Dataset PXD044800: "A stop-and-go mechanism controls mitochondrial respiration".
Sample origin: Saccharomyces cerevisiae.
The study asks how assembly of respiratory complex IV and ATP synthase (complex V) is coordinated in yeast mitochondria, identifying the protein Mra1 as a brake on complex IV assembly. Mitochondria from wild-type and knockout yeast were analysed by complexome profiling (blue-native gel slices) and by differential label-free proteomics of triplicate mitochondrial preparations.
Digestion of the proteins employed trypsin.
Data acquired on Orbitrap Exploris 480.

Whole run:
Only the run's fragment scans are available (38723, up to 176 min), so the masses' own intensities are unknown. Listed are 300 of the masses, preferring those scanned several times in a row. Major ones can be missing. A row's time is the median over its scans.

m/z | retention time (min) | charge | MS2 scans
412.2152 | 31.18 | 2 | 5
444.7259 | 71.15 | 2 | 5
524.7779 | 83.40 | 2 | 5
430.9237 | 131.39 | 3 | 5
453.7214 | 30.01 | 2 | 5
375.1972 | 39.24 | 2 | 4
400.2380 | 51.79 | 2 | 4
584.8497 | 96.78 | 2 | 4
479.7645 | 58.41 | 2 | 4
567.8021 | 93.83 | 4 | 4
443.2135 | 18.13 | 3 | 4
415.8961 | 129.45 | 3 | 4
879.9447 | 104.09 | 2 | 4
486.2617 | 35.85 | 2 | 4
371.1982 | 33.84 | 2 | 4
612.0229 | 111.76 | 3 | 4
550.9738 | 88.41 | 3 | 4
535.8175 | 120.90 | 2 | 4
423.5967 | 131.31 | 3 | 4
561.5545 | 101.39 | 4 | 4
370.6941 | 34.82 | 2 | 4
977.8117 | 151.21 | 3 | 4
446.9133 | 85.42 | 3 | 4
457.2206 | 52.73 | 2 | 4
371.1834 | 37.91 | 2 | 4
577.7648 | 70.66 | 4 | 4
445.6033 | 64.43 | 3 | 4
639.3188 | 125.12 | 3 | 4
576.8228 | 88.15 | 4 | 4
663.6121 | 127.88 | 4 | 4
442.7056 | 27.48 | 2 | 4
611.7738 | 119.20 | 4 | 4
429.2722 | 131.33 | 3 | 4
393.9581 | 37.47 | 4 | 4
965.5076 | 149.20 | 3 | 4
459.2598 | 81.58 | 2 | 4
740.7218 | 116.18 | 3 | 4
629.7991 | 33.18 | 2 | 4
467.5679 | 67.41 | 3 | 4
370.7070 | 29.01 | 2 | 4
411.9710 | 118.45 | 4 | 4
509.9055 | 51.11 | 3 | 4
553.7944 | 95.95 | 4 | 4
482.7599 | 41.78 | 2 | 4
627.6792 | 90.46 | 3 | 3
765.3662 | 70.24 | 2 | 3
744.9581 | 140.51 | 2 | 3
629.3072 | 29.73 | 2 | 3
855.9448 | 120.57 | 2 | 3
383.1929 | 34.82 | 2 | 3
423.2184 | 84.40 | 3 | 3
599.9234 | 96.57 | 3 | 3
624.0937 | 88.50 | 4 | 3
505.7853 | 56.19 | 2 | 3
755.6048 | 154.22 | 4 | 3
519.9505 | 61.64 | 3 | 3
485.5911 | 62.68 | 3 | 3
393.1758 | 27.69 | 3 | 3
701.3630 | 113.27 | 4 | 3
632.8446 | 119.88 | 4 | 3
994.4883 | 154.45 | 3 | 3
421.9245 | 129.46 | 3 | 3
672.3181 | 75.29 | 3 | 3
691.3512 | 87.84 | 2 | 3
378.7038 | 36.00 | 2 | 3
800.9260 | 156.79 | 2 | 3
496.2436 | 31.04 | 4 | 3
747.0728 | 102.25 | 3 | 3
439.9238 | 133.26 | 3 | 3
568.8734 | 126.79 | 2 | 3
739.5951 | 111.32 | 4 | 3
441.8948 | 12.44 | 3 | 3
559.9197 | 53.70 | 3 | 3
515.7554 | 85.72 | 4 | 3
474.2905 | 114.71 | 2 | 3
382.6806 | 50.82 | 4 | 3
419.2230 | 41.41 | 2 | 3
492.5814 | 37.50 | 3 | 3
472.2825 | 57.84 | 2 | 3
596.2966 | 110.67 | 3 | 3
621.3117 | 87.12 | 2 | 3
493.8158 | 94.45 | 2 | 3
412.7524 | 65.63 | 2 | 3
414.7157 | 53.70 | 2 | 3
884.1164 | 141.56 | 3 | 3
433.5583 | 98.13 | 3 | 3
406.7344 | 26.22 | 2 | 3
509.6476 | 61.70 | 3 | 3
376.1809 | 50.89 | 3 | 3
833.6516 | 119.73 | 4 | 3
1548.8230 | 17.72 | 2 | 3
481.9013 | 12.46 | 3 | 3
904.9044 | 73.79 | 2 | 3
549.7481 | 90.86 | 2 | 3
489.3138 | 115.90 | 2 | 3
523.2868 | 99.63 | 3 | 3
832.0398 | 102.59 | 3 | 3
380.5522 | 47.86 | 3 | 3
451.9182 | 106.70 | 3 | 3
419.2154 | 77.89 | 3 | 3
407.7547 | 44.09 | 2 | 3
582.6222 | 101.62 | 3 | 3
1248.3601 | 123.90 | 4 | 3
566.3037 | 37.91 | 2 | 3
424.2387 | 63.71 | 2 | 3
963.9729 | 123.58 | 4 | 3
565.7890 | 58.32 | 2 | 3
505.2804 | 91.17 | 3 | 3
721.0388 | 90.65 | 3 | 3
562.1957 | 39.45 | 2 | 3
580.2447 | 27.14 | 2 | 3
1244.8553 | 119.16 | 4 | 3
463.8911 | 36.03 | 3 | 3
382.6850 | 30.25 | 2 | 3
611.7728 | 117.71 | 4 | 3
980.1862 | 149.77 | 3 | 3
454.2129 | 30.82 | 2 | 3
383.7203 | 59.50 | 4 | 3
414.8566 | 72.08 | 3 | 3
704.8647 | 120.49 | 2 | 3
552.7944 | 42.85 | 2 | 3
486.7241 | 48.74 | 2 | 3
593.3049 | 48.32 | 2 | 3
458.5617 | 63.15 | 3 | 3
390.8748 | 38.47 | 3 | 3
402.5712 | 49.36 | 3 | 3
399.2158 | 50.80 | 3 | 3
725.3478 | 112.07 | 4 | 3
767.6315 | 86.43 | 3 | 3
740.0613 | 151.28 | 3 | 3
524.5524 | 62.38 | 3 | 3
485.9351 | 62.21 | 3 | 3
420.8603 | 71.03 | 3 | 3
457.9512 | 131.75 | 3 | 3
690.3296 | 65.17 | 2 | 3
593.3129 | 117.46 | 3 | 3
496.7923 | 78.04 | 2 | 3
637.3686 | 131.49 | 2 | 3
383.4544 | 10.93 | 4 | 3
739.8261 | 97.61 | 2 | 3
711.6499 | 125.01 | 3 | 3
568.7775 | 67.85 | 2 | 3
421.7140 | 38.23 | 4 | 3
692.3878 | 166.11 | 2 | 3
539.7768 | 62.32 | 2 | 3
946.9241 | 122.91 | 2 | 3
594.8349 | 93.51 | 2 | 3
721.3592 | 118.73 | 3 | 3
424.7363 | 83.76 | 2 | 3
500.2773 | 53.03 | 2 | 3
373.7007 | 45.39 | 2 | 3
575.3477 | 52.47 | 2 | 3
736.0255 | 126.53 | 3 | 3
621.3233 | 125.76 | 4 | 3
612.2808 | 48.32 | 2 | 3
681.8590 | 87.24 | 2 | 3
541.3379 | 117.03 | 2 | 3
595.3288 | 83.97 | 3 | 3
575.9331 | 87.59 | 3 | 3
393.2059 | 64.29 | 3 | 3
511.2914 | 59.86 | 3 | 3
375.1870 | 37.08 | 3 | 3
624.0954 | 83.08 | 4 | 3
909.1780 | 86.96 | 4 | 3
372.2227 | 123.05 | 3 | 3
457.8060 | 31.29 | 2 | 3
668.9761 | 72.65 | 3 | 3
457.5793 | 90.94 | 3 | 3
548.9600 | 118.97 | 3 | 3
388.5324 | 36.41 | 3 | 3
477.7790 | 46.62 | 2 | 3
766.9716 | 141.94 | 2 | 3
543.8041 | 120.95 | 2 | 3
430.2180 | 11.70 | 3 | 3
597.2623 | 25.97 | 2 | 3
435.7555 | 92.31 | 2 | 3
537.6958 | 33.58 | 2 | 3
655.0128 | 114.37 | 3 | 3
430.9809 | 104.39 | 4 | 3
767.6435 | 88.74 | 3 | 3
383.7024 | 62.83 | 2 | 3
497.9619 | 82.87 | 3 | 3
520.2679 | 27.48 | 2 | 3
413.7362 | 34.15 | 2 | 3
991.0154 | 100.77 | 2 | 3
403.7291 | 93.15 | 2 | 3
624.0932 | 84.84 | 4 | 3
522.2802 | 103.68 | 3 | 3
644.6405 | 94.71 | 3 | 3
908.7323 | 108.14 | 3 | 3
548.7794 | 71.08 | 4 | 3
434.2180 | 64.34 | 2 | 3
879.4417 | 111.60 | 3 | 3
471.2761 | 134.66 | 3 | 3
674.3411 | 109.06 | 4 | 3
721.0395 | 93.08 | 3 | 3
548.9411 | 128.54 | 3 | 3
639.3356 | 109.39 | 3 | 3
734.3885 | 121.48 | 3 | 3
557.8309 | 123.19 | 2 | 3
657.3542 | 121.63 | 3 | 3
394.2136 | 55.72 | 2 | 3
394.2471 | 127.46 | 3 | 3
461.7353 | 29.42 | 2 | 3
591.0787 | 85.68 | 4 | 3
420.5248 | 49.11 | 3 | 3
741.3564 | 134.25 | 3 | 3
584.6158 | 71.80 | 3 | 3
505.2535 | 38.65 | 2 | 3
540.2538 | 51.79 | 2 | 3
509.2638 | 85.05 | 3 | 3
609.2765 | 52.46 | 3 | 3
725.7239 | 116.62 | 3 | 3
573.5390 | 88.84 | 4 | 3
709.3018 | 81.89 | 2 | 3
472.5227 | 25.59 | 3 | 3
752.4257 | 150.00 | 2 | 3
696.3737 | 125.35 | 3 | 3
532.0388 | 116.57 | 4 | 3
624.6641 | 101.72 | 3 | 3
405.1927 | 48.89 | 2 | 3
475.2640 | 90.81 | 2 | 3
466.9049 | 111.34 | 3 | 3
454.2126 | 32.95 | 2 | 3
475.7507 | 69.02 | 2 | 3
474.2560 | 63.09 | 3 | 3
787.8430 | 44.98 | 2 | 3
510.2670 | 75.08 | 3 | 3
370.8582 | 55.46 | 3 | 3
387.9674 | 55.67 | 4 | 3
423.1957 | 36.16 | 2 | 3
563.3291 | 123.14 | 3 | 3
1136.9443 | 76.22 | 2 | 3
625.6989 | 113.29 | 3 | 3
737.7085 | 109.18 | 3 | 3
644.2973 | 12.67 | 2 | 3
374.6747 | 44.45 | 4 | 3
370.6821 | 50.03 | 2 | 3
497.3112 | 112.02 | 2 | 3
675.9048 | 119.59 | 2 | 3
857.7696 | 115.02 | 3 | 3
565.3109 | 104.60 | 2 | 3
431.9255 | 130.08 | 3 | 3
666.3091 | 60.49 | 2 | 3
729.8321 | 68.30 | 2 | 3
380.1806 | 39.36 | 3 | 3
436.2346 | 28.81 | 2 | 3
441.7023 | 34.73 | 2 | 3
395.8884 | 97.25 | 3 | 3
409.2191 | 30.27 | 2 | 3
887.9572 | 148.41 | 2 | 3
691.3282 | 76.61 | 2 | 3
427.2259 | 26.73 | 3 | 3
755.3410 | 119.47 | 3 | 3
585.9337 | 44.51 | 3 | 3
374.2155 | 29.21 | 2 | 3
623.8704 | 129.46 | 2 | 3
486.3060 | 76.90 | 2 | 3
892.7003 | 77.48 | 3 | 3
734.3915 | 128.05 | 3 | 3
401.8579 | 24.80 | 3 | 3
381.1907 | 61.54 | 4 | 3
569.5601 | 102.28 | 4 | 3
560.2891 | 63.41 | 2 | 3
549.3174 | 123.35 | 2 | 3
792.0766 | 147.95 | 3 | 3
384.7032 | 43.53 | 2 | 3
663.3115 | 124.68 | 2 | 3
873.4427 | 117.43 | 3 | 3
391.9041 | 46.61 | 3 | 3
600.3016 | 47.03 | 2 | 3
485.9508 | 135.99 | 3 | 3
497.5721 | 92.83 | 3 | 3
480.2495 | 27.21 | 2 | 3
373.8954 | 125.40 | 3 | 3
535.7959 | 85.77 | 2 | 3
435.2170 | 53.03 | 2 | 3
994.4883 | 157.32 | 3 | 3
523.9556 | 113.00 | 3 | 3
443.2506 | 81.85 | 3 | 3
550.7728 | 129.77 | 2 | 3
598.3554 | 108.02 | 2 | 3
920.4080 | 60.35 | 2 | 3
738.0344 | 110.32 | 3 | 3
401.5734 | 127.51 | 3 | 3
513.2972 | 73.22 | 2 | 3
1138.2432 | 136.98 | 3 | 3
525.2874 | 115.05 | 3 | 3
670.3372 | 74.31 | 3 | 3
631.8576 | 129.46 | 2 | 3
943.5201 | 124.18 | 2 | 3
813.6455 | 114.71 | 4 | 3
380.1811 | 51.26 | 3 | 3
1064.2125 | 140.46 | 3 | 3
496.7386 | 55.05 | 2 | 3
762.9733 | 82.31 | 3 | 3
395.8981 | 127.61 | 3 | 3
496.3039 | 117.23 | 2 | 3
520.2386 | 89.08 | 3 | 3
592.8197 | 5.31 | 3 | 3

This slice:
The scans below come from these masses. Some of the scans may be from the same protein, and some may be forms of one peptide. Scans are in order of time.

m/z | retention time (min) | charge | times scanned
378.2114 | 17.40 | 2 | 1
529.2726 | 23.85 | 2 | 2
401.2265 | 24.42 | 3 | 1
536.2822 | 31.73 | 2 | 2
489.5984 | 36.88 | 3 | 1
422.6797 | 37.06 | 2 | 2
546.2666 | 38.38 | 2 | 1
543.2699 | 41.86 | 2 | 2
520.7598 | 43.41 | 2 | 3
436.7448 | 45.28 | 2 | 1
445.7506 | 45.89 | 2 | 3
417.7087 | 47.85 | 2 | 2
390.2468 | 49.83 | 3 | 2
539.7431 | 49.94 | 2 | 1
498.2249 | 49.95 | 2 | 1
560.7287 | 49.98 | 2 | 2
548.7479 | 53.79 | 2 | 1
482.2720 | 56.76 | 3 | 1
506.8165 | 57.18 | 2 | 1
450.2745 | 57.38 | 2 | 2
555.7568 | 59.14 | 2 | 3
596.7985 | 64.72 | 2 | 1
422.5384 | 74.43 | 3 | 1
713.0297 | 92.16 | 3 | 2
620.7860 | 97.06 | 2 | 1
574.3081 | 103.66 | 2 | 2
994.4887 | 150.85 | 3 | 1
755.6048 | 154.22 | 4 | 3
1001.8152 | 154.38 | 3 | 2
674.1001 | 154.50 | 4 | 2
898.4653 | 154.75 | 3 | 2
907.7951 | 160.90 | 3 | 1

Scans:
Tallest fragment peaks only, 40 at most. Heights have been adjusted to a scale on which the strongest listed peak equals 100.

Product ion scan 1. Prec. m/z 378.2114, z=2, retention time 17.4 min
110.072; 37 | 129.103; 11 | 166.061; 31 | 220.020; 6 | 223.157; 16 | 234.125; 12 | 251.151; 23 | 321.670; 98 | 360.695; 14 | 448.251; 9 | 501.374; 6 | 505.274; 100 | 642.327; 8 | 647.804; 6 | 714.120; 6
Hits:
1) IHGVSSR, 95%
Peaks accounted for:
110.072  imm(H)
223.157  a2
251.151  b2
321.670  y6++
448.251  y4
505.274  y5
642.327  y6

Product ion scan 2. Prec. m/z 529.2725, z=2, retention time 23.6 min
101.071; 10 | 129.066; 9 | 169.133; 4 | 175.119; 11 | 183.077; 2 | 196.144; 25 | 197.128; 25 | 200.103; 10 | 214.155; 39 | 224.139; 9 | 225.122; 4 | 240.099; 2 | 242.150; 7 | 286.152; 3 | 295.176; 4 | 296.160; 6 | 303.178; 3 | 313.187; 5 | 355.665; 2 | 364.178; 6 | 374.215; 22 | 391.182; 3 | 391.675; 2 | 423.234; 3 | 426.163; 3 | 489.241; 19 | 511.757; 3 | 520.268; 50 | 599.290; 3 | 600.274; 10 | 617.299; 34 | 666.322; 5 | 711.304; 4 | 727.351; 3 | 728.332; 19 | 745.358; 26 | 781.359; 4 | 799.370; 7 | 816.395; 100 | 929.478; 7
Hits:
1) QIAQQDAQR, 99%
Peaks accounted for:
101.071  a1
175.119  y1
200.103  internal AQ
214.155  a2
224.139  b2-H2O
225.122  b2-NH3
242.150  b2
286.152  y2-NH3
295.176  b3-H2O
296.160  b3-NH3
303.178  y2
313.187  b3
364.178  y6-H2O++
374.215  y3
423.234  b4-H2O
489.241  y4
520.268  p-H2O++
599.290  y5-H2O
600.274  y5-NH3
617.299  y5
666.322  b6-H2O
727.351  y6-H2O
728.332  y6-NH3
745.358  y6
799.370  y7-NH3
816.395  y7
929.478  y8

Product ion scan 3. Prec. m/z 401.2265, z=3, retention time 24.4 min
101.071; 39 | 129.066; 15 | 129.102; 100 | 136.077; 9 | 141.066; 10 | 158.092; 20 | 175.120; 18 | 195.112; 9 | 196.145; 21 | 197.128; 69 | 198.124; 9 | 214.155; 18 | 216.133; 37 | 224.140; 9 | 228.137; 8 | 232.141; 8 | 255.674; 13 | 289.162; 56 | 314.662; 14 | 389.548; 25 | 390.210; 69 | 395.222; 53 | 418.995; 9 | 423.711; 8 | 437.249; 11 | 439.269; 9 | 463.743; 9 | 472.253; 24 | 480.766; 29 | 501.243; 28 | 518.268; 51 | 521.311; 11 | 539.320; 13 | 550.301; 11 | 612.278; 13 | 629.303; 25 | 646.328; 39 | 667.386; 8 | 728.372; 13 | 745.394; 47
Hits:
1) QLSKVQQTGGR, 99%
Peaks accounted for:
101.071  a1
158.092  y1-NH3
175.120  y1
198.124  internal SK-H2O
214.155  a2
216.133  internal SK
224.140  b2-H2O
228.137  internal VQ
232.141  y2
289.162  y3
314.662  y6-H2O++
390.210  y4
395.222  p-H2O+++
437.249  y8++
439.269  b4-H2O
472.253  y9-NH3++
480.766  y9++
501.243  y5-NH3
518.268  y5
539.320  b5-NH3
629.303  y6-NH3
646.328  y6
667.386  b6-NH3
728.372  y7-NH3
745.394  y7

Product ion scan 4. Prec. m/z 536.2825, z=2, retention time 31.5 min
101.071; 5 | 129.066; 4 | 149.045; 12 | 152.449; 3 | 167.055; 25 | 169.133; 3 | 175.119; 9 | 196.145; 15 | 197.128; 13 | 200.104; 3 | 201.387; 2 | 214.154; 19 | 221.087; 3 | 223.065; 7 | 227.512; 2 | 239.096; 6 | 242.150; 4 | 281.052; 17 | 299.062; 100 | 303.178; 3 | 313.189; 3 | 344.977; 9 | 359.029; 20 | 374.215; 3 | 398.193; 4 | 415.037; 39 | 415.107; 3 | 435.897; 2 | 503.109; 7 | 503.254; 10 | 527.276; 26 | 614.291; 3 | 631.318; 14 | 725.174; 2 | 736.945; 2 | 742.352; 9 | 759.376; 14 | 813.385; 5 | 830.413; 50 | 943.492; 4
Hits: unknown

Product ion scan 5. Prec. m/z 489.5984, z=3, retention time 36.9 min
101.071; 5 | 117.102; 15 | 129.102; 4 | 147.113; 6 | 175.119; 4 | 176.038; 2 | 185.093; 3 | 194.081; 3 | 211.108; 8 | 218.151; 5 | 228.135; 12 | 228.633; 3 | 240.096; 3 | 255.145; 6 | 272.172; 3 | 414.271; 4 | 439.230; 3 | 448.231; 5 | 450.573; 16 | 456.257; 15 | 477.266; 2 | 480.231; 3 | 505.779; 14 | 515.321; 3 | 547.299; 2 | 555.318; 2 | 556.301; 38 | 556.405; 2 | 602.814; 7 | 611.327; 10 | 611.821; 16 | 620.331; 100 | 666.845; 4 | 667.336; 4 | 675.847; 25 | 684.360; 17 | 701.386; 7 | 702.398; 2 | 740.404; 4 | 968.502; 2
Hits:
1) VQQTGGRGQVPSPR, 99%
Peaks accounted for:
101.071  imm(Q)
175.119  y1
185.093  internal PS
211.108  b2-NH3
228.135  b2
228.633  y4++
255.145  y2-NH3
272.172  y2
439.230  b4-H2O
456.257  y4
477.266  y9++
505.779  y10++
547.299  y11-H2O++
555.318  y5
556.301  y11++
611.327  y12-H2O++
611.821  y12-NH3++
620.331  y12++
675.847  y13-NH3++
684.360  y13++
740.404  y7

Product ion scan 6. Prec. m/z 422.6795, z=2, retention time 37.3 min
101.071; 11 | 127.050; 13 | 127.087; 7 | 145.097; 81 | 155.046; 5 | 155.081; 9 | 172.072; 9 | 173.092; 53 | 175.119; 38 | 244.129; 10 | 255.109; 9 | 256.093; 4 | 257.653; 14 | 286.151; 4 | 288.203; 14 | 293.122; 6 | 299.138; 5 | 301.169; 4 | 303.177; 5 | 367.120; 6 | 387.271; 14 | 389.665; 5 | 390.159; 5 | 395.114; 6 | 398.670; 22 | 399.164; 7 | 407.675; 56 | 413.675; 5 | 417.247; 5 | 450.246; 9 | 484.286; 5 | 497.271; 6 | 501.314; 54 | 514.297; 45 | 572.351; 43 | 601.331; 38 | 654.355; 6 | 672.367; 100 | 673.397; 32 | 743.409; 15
Hits:
1) SPGEFQR + an aluminium ion in place of three protons (+23.958 Da) (site open), 40%
Peaks accounted for:
101.071  imm(Q)
175.119  y1
286.151  y2-NH3
293.122  y4-H2O++
303.177  y2
367.120  a4
395.114  b4
413.675  p-H2O++
450.246  y3

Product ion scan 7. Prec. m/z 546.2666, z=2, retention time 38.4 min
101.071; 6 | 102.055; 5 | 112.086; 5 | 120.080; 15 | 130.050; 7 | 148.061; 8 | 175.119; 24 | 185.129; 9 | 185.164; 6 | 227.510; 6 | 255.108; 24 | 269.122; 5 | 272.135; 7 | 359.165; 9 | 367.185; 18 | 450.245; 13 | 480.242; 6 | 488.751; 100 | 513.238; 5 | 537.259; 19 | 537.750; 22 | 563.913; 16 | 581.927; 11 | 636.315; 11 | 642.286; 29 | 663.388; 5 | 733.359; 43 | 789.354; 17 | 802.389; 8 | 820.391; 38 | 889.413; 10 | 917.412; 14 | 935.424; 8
Hits:
1) N(deam)RSPGEFQR, 99%
Peaks accounted for:
101.071  imm(Q)
102.055  imm(E)
112.086  imm(R-NH3)
120.080  imm(F)
175.119  y1
255.108  b2-NH3
272.135  b2
359.165  b3
367.185  y6++
450.245  y3
480.242  y8-NH3++
488.751  y8++
513.238  b5
537.259  p-H2O++
537.750  p-NH3++
636.315  y5
642.286  b6
733.359  y6
789.354  b7
802.389  y7-H2O
820.391  y7
889.413  a8
917.412  b8

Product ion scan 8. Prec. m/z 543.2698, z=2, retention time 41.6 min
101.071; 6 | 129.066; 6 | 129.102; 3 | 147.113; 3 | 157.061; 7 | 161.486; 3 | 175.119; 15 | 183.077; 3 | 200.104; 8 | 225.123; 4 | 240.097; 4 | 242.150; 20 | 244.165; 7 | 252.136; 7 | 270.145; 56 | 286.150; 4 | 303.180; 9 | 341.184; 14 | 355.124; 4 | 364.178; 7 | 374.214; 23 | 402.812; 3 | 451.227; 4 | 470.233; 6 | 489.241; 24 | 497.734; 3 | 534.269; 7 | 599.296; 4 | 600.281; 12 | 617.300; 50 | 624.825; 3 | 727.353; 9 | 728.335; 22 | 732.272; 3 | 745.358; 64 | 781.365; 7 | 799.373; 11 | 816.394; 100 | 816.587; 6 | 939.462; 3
Against scan 2, this peptide measures about 27.99 Da heavier. Shared peaks include that scan's y1, y2, y3, y4, y5, y6 and y7. Moved by the same mass: that scan's b2 to 270.145, b3 to 341.184.
Hits:
1) (fo)-QIAQQDAQR, 90%
Peaks accounted for:
101.071  imm(Q)
129.066  a1
157.061  b1
175.119  y1
200.104  internal AQ
242.150  a2
252.136  b2-H2O
270.145  b2
286.150  y2-NH3
303.180  y2
341.184  b3
364.178  y6-H2O++
374.214  y3
451.227  b4-H2O
489.241  y4
534.269  p-H2O++
599.296  y5-H2O
600.281  y5-NH3
617.300  y5
727.353  y6-H2O
728.335  y6-NH3
745.358  y6
799.373  y7-NH3
816.394  y7

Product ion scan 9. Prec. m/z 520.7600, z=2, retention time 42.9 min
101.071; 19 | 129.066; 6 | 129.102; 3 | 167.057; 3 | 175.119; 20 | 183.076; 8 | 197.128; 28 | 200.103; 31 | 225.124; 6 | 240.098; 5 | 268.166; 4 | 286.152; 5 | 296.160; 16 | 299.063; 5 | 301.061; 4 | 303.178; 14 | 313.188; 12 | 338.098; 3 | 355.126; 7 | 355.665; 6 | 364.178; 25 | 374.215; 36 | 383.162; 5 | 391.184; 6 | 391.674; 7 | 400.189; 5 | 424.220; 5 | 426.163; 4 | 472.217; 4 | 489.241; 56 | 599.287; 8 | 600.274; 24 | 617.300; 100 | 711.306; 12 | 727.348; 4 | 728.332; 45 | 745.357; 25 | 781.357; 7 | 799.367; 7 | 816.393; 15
Relative to scan 2, this peptide measures about 17.03 Da lighter. The peaks in common include scan 2's y1, y2, y3, y4, y5, y6 and y7. Moved by the same mass: scan 2's b2 to 225.124, b3 to 296.160.
Hits:
1) (pyro)-QIAQQDAQR, 99%
Peaks accounted for:
101.071  imm(Q)
175.119  y1
197.128  a2
200.103  internal AQ
225.124  b2
268.166  a3
286.152  y2-NH3
296.160  b3
303.178  y2
313.188  internal IAQ
364.178  y6-H2O++
374.215  y3
400.189  y7-NH3++
424.220  b4
472.217  y4-NH3
489.241  y4
599.287  y5-H2O
600.274  y5-NH3
617.300  y5
727.348  y6-H2O
728.332  y6-NH3
745.357  y6
799.367  y7-NH3
816.393  y7

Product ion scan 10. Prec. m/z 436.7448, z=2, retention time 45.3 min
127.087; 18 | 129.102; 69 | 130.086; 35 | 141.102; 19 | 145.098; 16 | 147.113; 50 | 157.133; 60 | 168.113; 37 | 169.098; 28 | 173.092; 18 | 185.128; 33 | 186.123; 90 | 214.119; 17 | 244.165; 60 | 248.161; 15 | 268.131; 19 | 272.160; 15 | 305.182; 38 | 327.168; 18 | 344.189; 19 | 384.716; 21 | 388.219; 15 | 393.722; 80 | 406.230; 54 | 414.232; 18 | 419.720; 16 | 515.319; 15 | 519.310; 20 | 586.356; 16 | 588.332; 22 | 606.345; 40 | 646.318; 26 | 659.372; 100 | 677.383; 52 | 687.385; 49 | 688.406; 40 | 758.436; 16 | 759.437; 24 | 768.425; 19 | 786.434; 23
Hits:
1) NVAS(-h2o)LTGTK, 80%
Peaks accounted for:
129.102  y1-H2O
130.086  y1-NH3
147.113  y1
186.123  a2
214.119  b2
248.161  y2
268.131  b3-NH3
272.160  internal LTG
305.182  y3
388.219  y4-H2O
406.230  y4
519.310  y5
588.332  y6
659.372  y7
758.436  y8

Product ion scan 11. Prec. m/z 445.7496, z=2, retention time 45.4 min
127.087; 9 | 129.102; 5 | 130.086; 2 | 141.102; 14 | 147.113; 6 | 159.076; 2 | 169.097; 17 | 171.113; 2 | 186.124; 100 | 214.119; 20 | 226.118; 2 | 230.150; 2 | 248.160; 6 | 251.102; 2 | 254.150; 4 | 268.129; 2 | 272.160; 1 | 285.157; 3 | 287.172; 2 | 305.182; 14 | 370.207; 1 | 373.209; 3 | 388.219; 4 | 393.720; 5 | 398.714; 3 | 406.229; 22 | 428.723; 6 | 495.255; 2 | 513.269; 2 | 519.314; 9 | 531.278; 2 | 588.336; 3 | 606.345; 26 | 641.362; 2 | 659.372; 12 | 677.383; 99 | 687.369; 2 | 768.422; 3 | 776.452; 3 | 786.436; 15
Hits:
1) NVASLTGTK, 99%
Peaks accounted for:
129.102  y1-H2O
130.086  y1-NH3
147.113  y1
159.076  internal AS
171.113  internal VA
186.124  a2
214.119  b2
230.150  y2-H2O
248.160  y2
254.150  internal ASL-H2O
268.129  b3-NH3
272.160  internal ASL
285.157  b3
287.172  y3-H2O
305.182  y3
373.209  internal ASLT
388.219  y4-H2O
406.229  y4
519.314  y5
588.336  y6-H2O
606.345  y6
659.372  y7-H2O
677.383  y7
776.452  y8

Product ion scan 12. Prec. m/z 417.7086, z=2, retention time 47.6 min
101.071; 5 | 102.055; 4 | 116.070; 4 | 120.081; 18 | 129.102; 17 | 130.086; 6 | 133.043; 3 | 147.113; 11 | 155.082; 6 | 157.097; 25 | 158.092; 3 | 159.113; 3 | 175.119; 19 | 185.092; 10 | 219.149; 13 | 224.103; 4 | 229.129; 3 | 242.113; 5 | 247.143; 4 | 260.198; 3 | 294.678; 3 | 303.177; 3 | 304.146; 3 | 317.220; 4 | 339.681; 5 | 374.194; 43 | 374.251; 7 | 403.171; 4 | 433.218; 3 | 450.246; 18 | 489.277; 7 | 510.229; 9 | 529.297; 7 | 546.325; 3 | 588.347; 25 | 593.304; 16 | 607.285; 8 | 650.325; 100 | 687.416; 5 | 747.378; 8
Hits:
1) SPGE(me)FQR, 90%
Peaks accounted for:
101.071  imm(Q)
120.081  imm(F)
155.082  internal PG
157.097  a2
158.092  y1-NH3
175.119  y1
185.092  b2
224.103  b3-H2O
242.113  b3
303.177  y2
374.194  y6++
433.218  y3-NH3
450.246  y3
593.304  y4
650.325  y5
747.378  y6

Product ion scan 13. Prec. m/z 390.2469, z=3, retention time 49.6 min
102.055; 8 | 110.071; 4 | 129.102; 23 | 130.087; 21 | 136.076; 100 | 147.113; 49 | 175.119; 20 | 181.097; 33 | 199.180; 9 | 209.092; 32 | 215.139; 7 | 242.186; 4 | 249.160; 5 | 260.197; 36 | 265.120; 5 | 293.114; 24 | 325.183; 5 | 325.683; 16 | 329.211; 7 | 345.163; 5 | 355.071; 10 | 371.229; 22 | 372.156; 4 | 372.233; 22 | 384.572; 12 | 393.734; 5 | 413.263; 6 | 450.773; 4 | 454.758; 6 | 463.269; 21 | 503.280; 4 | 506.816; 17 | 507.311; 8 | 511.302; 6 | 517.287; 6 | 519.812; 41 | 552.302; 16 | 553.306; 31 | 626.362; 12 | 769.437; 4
Hits:
1) LIRENLVRR, 99%
Peaks accounted for:
102.055  imm(E)
175.119  y1
199.180  a2
329.211  y5++
384.572  p-NH3+++
393.734  y6++
413.263  y3-NH3
463.269  y7-NH3++
519.812  y8-NH3++
626.362  b5
769.437  y6-NH3

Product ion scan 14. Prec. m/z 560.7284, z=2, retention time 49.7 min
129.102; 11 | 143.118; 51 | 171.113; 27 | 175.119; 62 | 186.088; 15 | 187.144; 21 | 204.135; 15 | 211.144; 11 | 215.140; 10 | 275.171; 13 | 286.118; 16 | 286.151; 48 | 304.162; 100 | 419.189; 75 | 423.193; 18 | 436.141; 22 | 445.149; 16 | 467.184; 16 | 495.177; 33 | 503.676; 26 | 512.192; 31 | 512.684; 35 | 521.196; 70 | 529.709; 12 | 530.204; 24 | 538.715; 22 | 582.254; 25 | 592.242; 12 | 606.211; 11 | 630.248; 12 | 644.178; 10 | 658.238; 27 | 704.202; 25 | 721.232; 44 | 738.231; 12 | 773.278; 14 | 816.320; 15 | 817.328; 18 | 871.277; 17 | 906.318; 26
Hits:
1) TLGQDYDER and an aluminium ion in place of three protons (+23.958 Da), position not fixed by the fragments, 90%
Peaks accounted for:
143.118  internal LG-CO
171.113  internal LG
175.119  y1
186.088  internal GQ
187.144  a2
215.140  b2
286.151  y2-H2O
304.162  y2
419.189  y3
445.149  y7-NH3++
521.196  b5-H2O
582.254  y4
721.232  y5
906.318  y7

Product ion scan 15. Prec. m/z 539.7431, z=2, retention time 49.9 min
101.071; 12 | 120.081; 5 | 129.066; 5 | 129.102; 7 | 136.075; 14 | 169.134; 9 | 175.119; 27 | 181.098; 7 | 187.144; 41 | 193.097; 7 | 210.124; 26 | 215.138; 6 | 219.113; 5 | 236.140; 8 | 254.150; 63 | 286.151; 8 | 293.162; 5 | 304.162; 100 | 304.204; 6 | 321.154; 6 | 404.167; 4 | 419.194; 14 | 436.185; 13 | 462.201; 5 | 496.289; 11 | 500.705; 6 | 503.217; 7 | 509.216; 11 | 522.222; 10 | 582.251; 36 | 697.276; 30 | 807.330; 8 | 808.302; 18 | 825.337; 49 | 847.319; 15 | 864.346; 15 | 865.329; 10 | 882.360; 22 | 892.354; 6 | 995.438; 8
Compared with scan 14, this peptide measures about 41.97 Da lighter. Shared peaks include scan 14's y1, y2 and y4.
Hits:
1) T(-h2o)LGQDYDER, 85%
Peaks accounted for:
101.071  imm(Q)
136.075  imm(Y)
169.134  a2
175.119  y1
236.140  b3-H2O
254.150  b3
286.151  y2-H2O
304.162  y2
404.167  y6-H2O++
582.251  y4
697.276  y5
807.330  y6-H2O
825.337  y6
864.346  y7-H2O
865.329  y7-NH3
882.360  y7
995.438  y8

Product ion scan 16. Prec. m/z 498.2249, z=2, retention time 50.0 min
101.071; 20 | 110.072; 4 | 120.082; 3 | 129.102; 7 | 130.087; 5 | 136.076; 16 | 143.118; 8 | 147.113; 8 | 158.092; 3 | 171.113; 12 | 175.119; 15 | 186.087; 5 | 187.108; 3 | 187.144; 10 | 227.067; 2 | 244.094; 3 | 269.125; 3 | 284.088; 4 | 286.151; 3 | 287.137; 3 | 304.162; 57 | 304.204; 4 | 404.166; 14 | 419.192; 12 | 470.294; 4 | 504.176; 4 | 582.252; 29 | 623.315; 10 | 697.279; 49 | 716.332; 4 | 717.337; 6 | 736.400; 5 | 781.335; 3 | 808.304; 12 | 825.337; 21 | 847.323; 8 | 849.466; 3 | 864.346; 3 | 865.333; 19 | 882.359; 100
Against scan 15, the neutral mass is about 83.04 Da lighter. The peaks in common include that scan's y1, y2, y4, y5, y6 and y7. Shifted by that mass: that scan's b3 to 171.113 (b2 here).
Hits:
1) LGQDYDER, 99%
Peaks accounted for:
101.071  imm(Q)
136.076  imm(Y)
143.118  a2
158.092  y1-NH3
171.113  b2
175.119  y1
186.087  internal GQ
244.094  internal QD
286.151  y2-H2O
287.137  y2-NH3
304.162  y2
404.166  y6-H2O++
419.192  y3
582.252  y4
697.279  y5
808.304  y6-NH3
825.337  y6
864.346  y7-H2O
865.333  y7-NH3
882.359  y7

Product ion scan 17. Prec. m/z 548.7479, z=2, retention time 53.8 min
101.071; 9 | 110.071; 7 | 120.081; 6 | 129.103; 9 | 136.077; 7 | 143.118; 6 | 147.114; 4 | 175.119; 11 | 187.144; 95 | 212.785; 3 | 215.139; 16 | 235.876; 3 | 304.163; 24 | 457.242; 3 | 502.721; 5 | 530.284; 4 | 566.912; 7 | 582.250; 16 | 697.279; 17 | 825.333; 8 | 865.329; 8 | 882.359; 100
Against scan 15, this peptide measures about 18.01 Da heavier. The peaks in common include scan 15's y1, y2, y4, y5, y6 and y7.
Hits:
1) TLGQDYDER, 99%
Peaks accounted for:
101.071  imm(Q)
136.077  imm(Y)
175.119  y1
187.144  a2
215.139  b2
304.163  y2
582.250  y4
697.279  y5
825.333  y6
865.329  y7-NH3
882.359  y7

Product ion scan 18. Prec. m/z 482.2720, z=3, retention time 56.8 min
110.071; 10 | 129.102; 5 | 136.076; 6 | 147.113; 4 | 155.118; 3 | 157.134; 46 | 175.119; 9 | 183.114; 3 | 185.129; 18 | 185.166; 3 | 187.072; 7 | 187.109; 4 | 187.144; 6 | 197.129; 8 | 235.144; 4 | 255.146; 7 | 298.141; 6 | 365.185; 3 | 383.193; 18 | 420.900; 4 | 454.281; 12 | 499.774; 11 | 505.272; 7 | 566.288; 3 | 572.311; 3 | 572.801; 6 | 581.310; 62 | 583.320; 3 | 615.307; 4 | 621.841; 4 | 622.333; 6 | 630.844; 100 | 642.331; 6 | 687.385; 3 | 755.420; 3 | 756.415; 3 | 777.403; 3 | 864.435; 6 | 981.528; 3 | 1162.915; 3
Hits:
1) AIVYSRIHGVSSR, 99%
Peaks accounted for:
110.071  imm(H)
136.076  imm(Y)
157.134  a2
175.119  y1
185.129  b2
187.109  internal VS
420.900  y11+++
499.774  y9++
505.272  y5
572.801  y10-NH3++
581.310  y10++
621.841  y11-H2O++
622.333  y11-NH3++
630.844  y11++
642.331  y6
687.385  y12++
755.420  y7
981.528  y9-NH3

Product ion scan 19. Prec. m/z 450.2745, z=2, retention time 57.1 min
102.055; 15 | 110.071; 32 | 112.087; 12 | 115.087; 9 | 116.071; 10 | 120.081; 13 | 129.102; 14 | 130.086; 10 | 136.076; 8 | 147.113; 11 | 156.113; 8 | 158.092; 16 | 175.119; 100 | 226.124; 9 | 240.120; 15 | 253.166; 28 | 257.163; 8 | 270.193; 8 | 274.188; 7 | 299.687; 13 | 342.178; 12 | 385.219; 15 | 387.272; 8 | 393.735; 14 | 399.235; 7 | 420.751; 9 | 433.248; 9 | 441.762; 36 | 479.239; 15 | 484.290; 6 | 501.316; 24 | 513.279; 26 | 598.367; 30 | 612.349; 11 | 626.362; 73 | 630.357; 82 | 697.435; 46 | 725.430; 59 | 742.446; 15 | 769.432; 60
Hits:
1) IRENLVR, 99%
Peaks accounted for:
102.055  imm(E)
112.087  imm(R-NH3)
158.092  y1-NH3
175.119  y1
253.166  b2-NH3
257.163  y2-NH3
270.193  b2
274.188  y2
385.219  y6-NH3++
387.272  y3
393.735  y6++
399.235  b3
441.762  p-NH3++
484.290  y4-NH3
501.316  y4
513.279  b4
598.367  a5
612.349  y5-H2O
626.362  b5
630.357  y5
697.435  a6
725.430  b6
769.432  y6-NH3

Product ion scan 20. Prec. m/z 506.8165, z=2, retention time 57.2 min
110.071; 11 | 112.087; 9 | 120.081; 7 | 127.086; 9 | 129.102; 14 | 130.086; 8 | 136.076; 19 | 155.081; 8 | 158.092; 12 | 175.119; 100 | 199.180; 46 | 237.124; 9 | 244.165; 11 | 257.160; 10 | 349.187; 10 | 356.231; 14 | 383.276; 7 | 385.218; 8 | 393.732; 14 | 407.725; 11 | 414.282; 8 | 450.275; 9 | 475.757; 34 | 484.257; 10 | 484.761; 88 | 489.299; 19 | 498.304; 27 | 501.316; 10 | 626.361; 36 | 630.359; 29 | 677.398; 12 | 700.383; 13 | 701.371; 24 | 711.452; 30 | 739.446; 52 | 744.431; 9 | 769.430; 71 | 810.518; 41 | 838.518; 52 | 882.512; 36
Compared with scan 19, the neutral mass is about 113.08 Da heavier. The peaks in common include that scan's y1, y4, y5 and y6++. Shifted by that mass: scan 19's b2 to 383.276 (b3 here), b4 to 626.361 (b5 here), b5 to 739.446 (b6 here), b6 to 838.518 (b7 here).
Hits:
1) LIRENLVR, 99%
Peaks accounted for:
112.087  imm(R-NH3)
158.092  y1-NH3
175.119  y1
199.180  a2
257.160  y2-NH3
383.276  b3
385.218  y6-NH3++
393.732  y6++
450.275  y7++
498.304  p-NH3++
501.316  y4
626.361  b5
630.359  y5
711.452  a6
739.446  b6
769.430  y6-NH3
810.518  a7
838.518  b7
882.512  y7-NH3

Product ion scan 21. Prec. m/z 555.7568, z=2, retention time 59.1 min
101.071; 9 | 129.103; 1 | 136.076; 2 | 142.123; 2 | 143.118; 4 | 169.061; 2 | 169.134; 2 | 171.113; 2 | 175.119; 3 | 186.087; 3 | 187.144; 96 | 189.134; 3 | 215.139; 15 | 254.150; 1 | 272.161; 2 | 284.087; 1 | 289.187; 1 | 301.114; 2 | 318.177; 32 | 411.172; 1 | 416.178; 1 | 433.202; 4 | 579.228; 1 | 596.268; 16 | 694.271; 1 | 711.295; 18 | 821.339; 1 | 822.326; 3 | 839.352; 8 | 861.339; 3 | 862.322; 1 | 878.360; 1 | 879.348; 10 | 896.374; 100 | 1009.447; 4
Relative to scan 17, this peptide measures about 14.02 Da heavier. Recurring here: scan 17's b2 and y1. Shifted by that mass: that scan's y2 to 318.177, y4 to 596.268, y5 to 711.295, y6 to 839.352, y7 to 896.374.
Hits:
1) TLGQDYDE(me)R, 85%
2) TLGQDYDER(me), 5%
Peaks accounted for (first sequence):
101.071  imm(Q)
136.076  imm(Y)
143.118  internal LG-CO
171.113  internal LG
175.119  y1
186.087  internal GQ
187.144  a2
215.139  b2
254.150  b3-H2O
272.161  b3
301.114  internal GQD
318.177  y2
411.172  y6-H2O++
416.178  y3-NH3
433.202  y3
596.268  y4
694.271  y5-NH3
711.295  y5
821.339  y6-H2O
822.326  y6-NH3
839.352  y6
878.360  y7-H2O
879.348  y7-NH3
896.374  y7

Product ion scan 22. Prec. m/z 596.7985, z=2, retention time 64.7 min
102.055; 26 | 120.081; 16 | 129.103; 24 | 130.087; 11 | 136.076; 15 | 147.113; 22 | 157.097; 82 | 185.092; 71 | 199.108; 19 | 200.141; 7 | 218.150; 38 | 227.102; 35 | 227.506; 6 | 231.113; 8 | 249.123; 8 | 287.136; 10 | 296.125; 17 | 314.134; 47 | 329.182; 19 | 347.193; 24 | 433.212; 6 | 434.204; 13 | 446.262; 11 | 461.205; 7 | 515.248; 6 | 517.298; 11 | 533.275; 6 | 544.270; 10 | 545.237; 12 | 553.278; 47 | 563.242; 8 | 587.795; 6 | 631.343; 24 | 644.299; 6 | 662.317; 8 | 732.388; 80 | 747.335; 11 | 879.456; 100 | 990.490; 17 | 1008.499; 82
Hits:
1) SPEFTNAVEAK, 99%
Peaks accounted for:
102.055  imm(E)
120.081  imm(F)
129.103  y1-H2O
130.087  y1-NH3
147.113  y1
157.097  a2
185.092  b2
199.108  internal PE-CO
200.141  y2-H2O
218.150  y2
227.102  internal PE
231.113  internal FT-H2O
249.123  internal FT
287.136  internal TNA
296.125  b3-H2O
314.134  b3
329.182  y3-H2O
347.193  y3
434.204  internal FTNA
446.262  y4
461.205  b4
517.298  y5
544.270  y10-H2O++
553.278  y10++
587.795  p-H2O++
631.343  y6
732.388  y7
747.335  b7
879.456  y8
990.490  y9-H2O
1008.499  y9

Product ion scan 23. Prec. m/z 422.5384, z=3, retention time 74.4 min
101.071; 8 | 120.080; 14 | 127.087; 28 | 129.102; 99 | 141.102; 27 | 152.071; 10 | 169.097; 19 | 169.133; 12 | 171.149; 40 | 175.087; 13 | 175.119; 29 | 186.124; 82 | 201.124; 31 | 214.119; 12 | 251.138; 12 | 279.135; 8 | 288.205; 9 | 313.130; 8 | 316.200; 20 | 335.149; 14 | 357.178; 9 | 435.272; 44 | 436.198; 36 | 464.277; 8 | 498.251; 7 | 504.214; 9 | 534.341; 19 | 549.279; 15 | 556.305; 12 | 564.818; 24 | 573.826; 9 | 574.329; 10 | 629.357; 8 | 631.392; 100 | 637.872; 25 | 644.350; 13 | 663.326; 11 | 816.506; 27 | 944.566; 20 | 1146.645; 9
Hits:
1) DLQM(ox)VNITC(cam)R, 99%
Peaks accounted for:
101.071  imm(Q)
175.119  y1
201.124  a2
335.149  y2
357.178  b3
436.198  y3
504.214  b4
549.279  y4
663.326  y5

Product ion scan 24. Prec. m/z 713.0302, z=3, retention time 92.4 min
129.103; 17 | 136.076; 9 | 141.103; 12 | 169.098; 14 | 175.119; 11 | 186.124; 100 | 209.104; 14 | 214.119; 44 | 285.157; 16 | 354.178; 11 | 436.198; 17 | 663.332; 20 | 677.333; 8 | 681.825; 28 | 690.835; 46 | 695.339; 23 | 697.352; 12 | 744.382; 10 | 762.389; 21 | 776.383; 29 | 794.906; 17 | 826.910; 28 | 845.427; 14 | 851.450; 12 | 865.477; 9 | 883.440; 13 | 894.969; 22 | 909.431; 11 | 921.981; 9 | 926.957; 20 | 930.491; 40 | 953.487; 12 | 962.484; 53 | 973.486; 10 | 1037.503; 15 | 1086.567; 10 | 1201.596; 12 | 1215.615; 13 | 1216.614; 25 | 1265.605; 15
Against scan 23, the neutral mass is about 871.48 Da heavier. The peaks in common include scan 23's y1, y3 and y5.
Hits:
1) NVASLTGTKDLQM(ox)VNITC(cam)R, 99%
Peaks accounted for:
175.119  y1
186.124  a2
214.119  b2
285.157  b3
354.178  b4-H2O
436.198  y3
663.332  y5
697.352  y11++
744.382  b8
762.389  y6
776.383  y13++
794.906  b15++
826.910  y14++
845.427  y7-CH4SO
851.450  b16++
883.440  y15++
894.969  y16-CH4SO++
909.431  y7
926.957  y16++
930.491  y17-CH4SO++
953.487  y17-H2O++
962.484  y17++
973.486  b18-NH3++
1037.503  y8
1201.596  y10-CH4SO
1265.605  y10

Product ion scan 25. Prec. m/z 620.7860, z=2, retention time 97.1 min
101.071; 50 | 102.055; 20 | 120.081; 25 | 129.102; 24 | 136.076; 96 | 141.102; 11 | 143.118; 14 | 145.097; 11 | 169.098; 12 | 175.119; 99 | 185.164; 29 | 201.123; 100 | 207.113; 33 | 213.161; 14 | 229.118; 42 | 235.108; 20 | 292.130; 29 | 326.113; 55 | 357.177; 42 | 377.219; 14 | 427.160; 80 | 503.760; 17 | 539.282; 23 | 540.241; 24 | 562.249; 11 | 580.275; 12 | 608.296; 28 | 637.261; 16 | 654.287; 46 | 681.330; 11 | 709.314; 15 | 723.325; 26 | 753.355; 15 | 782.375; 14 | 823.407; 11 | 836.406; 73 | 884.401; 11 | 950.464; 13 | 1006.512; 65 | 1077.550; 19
Hits:
1) DLQMVNITC(triox)R, 90%
Peaks accounted for:
101.071  imm(Q)
175.119  y1
201.123  a2
229.118  b2
326.113  y2
357.177  b3
427.160  y3
540.241  y4
637.261  y5-NH3
654.287  y5
753.355  y6
884.401  y7

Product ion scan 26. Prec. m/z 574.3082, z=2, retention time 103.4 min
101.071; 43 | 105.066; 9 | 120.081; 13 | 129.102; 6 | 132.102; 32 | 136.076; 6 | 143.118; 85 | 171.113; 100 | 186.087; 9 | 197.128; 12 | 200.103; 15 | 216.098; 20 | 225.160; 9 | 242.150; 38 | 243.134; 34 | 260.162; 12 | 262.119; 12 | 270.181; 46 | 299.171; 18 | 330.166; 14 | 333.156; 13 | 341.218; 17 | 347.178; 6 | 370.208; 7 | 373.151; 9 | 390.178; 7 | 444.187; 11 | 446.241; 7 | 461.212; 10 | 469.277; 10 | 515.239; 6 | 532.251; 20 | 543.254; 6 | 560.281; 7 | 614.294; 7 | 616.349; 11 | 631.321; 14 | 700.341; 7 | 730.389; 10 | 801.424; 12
Hits:
1) AVVAQFNASQL, 99%
Peaks accounted for:
101.071  imm(Q)
120.081  imm(F)
132.102  y1
143.118  a2
171.113  b2
186.087  internal NA
200.103  internal AQ
216.098  internal SQ
242.150  y2-H2O
243.134  y2-NH3
260.162  y2
262.119  internal FN
270.181  b3
299.171  internal VAQ
330.166  y3-NH3
333.156  internal FNA
341.218  b4
390.178  internal QFN
446.241  internal VAQF
461.212  internal AQFN
469.277  b5
616.349  b6
730.389  b7
801.424  b8

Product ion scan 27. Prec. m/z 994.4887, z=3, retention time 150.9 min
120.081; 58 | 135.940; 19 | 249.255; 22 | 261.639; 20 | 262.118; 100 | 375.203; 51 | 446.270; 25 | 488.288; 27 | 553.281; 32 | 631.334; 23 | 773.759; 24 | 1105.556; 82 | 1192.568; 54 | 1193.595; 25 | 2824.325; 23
Hits:
1) FNILLDDVSITYM(ox)TFSPEFTNAVEAK, 90%
Peaks accounted for:
120.081  imm(F)
262.118  b2
375.203  b3
488.288  b4
553.281  y10++
631.334  y6
1105.556  y10

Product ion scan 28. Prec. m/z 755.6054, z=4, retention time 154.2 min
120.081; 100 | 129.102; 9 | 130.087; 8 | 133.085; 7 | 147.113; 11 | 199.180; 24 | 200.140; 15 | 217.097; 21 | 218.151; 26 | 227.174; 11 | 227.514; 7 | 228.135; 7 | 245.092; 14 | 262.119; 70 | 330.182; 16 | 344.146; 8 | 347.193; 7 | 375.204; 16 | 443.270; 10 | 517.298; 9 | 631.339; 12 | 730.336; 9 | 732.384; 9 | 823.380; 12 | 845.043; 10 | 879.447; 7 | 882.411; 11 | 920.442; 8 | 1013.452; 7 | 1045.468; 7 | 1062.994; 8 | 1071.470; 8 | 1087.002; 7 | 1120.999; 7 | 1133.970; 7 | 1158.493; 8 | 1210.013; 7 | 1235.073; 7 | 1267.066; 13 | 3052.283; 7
Hits:
1) FNILLDDVSITYM(ox)TFSPEFTNAVEAK and a calcium ion in place of two protons (+37.947 Da), position not fixed by the fragments, 40%
Peaks accounted for:
120.081  imm(F)
129.102  y1-H2O
130.087  y1-NH3
147.113  y1
199.180  internal IL-CO
200.140  y2-H2O
218.151  y2
227.174  internal IL
228.135  internal NI
245.092  b2-NH3
262.119  b2
344.146  internal LDD
347.193  y3
375.204  b3
517.298  y5
631.339  y6
732.384  y7
879.447  y8
1013.452  y18-CH4SO++
1045.468  y18++
1210.013  y21++

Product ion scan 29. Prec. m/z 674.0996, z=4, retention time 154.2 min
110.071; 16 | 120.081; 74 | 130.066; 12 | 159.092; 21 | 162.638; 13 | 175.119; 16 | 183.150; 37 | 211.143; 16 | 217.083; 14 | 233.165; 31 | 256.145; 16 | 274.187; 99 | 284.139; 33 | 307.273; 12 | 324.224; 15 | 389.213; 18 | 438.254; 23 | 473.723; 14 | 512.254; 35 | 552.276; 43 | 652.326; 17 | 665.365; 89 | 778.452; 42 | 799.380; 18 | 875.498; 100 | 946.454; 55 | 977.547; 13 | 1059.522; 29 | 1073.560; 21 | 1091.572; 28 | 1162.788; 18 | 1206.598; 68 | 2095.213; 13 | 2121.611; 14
Hits:
1) IFNEGTHFIFPWLDTPIIYDVR, 99%
Peaks accounted for:
110.071  imm(H)
120.081  imm(F)
159.092  imm(W)
175.119  y1
183.150  internal PI-CO
211.143  internal PI
217.083  internal DT
233.165  a2
256.145  internal PW-CO
274.187  y2
284.139  internal PW
389.213  y3
438.254  y7++
473.723  b8++
512.254  internal PWLD
552.276  y4
652.326  b11++
665.365  y5
778.452  y6
799.380  b7
875.498  y7
946.454  b8
1059.522  b9
1073.560  y9-H2O
1091.572  y9
1206.598  b10

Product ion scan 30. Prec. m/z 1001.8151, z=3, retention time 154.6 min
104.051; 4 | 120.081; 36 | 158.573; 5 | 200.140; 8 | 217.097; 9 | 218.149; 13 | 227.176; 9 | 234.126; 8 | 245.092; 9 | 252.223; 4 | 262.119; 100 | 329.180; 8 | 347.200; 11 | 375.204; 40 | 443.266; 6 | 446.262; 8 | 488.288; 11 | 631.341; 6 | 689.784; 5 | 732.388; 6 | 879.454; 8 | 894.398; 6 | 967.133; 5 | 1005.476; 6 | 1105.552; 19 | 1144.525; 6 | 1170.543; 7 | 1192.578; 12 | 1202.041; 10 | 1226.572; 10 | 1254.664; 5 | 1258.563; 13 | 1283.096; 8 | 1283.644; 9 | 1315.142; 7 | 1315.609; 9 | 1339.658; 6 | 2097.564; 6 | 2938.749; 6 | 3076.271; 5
Against scan 27, the neutral mass is about 21.98 Da heavier. Shared peaks include scan 27's b2, b3, b4, y6 and y10.
Hits:
1) FNILLDDVSITYM(ox)TFSPEFTNAVEAK plus a sodium ion in place of a proton (+21.982 Da), site not determined, 90%
Peaks accounted for:
104.051  imm(M)
120.081  imm(F)
200.140  y2-H2O
218.149  y2
227.176  internal IL
234.126  a2
245.092  b2-NH3
262.119  b2
329.180  y3-H2O
375.204  b3
446.262  y4
488.288  b4
631.341  y6
732.388  y7
879.454  y8
1105.552  y10
1144.525  y20++
1192.578  y11
1202.041  y21++
1258.563  y22++
1339.658  y12

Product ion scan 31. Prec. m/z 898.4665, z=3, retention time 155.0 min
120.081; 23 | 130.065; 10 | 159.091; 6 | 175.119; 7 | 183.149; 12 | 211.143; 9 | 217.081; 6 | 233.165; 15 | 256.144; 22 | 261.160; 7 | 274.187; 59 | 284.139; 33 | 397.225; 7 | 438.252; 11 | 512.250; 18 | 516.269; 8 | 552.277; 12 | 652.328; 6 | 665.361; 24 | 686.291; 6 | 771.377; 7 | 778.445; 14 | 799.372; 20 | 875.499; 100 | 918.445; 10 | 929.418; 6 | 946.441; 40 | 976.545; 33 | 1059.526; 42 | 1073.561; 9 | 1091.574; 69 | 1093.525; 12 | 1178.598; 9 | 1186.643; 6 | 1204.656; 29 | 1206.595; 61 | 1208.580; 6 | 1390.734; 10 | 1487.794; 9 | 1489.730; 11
Same neutral mass as scan 29, at another charge. Shared peaks include that scan's y1, y2, y4, y5, y6, y7, y7++ and y9.
Hits:
1) IFNEGTHFIFPWLDTPIIYDVR, 99%
Peaks accounted for:
120.081  imm(F)
159.091  imm(W)
175.119  y1
183.149  internal PI-CO
211.143  internal PI
217.081  internal DT
233.165  a2
256.144  internal PW-CO
261.160  b2
274.187  y2
284.139  internal PW
397.225  internal PWL
438.252  y7++
512.250  internal PWLD
552.277  y4
652.328  b11++
665.361  y5
771.377  a7
778.445  y6
799.372  b7
875.499  y7
918.445  a8
929.418  b8-NH3
946.441  b8
976.545  y8
1059.526  b9
1073.561  y9-H2O
1091.574  y9
1178.598  a10
1186.643  y10-H2O
1204.656  y10
1206.595  b10
1390.734  y11
1487.794  y12
1489.730  b12

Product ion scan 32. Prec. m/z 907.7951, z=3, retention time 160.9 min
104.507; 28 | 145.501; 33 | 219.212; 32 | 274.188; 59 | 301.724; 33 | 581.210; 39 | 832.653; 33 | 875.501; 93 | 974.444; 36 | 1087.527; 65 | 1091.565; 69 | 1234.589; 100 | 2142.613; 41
Hits: unidentified

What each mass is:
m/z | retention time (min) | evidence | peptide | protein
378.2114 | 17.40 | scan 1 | IHGVSSR | PHB2
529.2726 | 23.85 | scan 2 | QIAQQDAQR | PHB2
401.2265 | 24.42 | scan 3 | QLSKVQQTGGR | PHB2
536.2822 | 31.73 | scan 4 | unlabelled | -
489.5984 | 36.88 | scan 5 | VQQTGGRGQVPSPR | PHB2
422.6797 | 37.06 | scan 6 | SPGEFQR plus an aluminium ion in place of three protons (+23.958 Da), site not determined (only a guess) | PHB2, if the peptide is right
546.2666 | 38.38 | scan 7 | N(deam)RSPGEFQR | PHB2
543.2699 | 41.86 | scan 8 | (fo)-QIAQQDAQR | PHB2
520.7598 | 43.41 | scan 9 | (pyro)-QIAQQDAQR | PHB2
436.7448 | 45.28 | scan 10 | NVAS(-h2o)LTGTK (uncertain) | PHB2, if the peptide is right
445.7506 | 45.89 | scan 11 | NVASLTGTK | PHB2
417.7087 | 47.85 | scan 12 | SPGE(me)FQR | PHB2
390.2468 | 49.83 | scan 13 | LIRENLVRR | PHB2
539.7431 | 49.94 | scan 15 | T(-h2o)LGQDYDER | PHB2
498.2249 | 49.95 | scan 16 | LGQDYDER | PHB2
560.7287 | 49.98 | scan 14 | TLGQDYDER with an aluminium ion in place of three protons (+23.958 Da) (unlocalised) | PHB2
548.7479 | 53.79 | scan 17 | TLGQDYDER | PHB2
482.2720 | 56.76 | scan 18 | AIVYSRIHGVSSR | PHB2
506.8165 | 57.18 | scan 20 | LIRENLVR | PHB2
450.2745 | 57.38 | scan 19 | IRENLVR | PHB2
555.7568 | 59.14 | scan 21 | TLGQDYDE(me)R (site uncertain) | PHB2
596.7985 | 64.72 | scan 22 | SPEFTNAVEAK | PHB2
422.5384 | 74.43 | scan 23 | DLQM(ox)VNITC(cam)R | PHB2
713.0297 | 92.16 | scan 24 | NVASLTGTKDLQM(ox)VNITC(cam)R | PHB2
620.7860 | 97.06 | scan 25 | DLQMVNITC(triox)R | PHB2
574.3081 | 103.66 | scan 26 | AVVAQFNASQL | PHB2
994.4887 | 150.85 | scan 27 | FNILLDDVSITYM(ox)TFSPEFTNAVEAK | PHB2
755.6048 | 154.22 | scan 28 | FNILLDDVSITYM(ox)TFSPEFTNAVEAK + a calcium ion in place of two protons (+37.947 Da) (site open) (only a guess) | PHB2, if the peptide is right
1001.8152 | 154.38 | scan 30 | FNILLDDVSITYM(ox)TFSPEFTNAVEAK and a sodium ion in place of a proton (+21.982 Da), position not fixed by the fragments | PHB2
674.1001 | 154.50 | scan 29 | IFNEGTHFIFPWLDTPIIYDVR | PHB2
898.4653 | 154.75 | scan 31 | IFNEGTHFIFPWLDTPIIYDVR | PHB2
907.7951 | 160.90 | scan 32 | unlabelled | -

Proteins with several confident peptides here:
- Scans 1, 2, 3, 5, 7, 8, 9, 11, 12, 13, 14, 15, 16, 17, 18, 19, 20, 21, 22, 23, 24, 25, 26, 27, 29, 30 and 31: 19 peptides of Prohibitin-2 (PHB2, P50085). These scans cover residues 2-10, 18-35, 67-101, 106-124, 140-148, 160-170, 180-188 and 192-226 of its 310 residues. Scans 6, 10 and 28 may belong here too.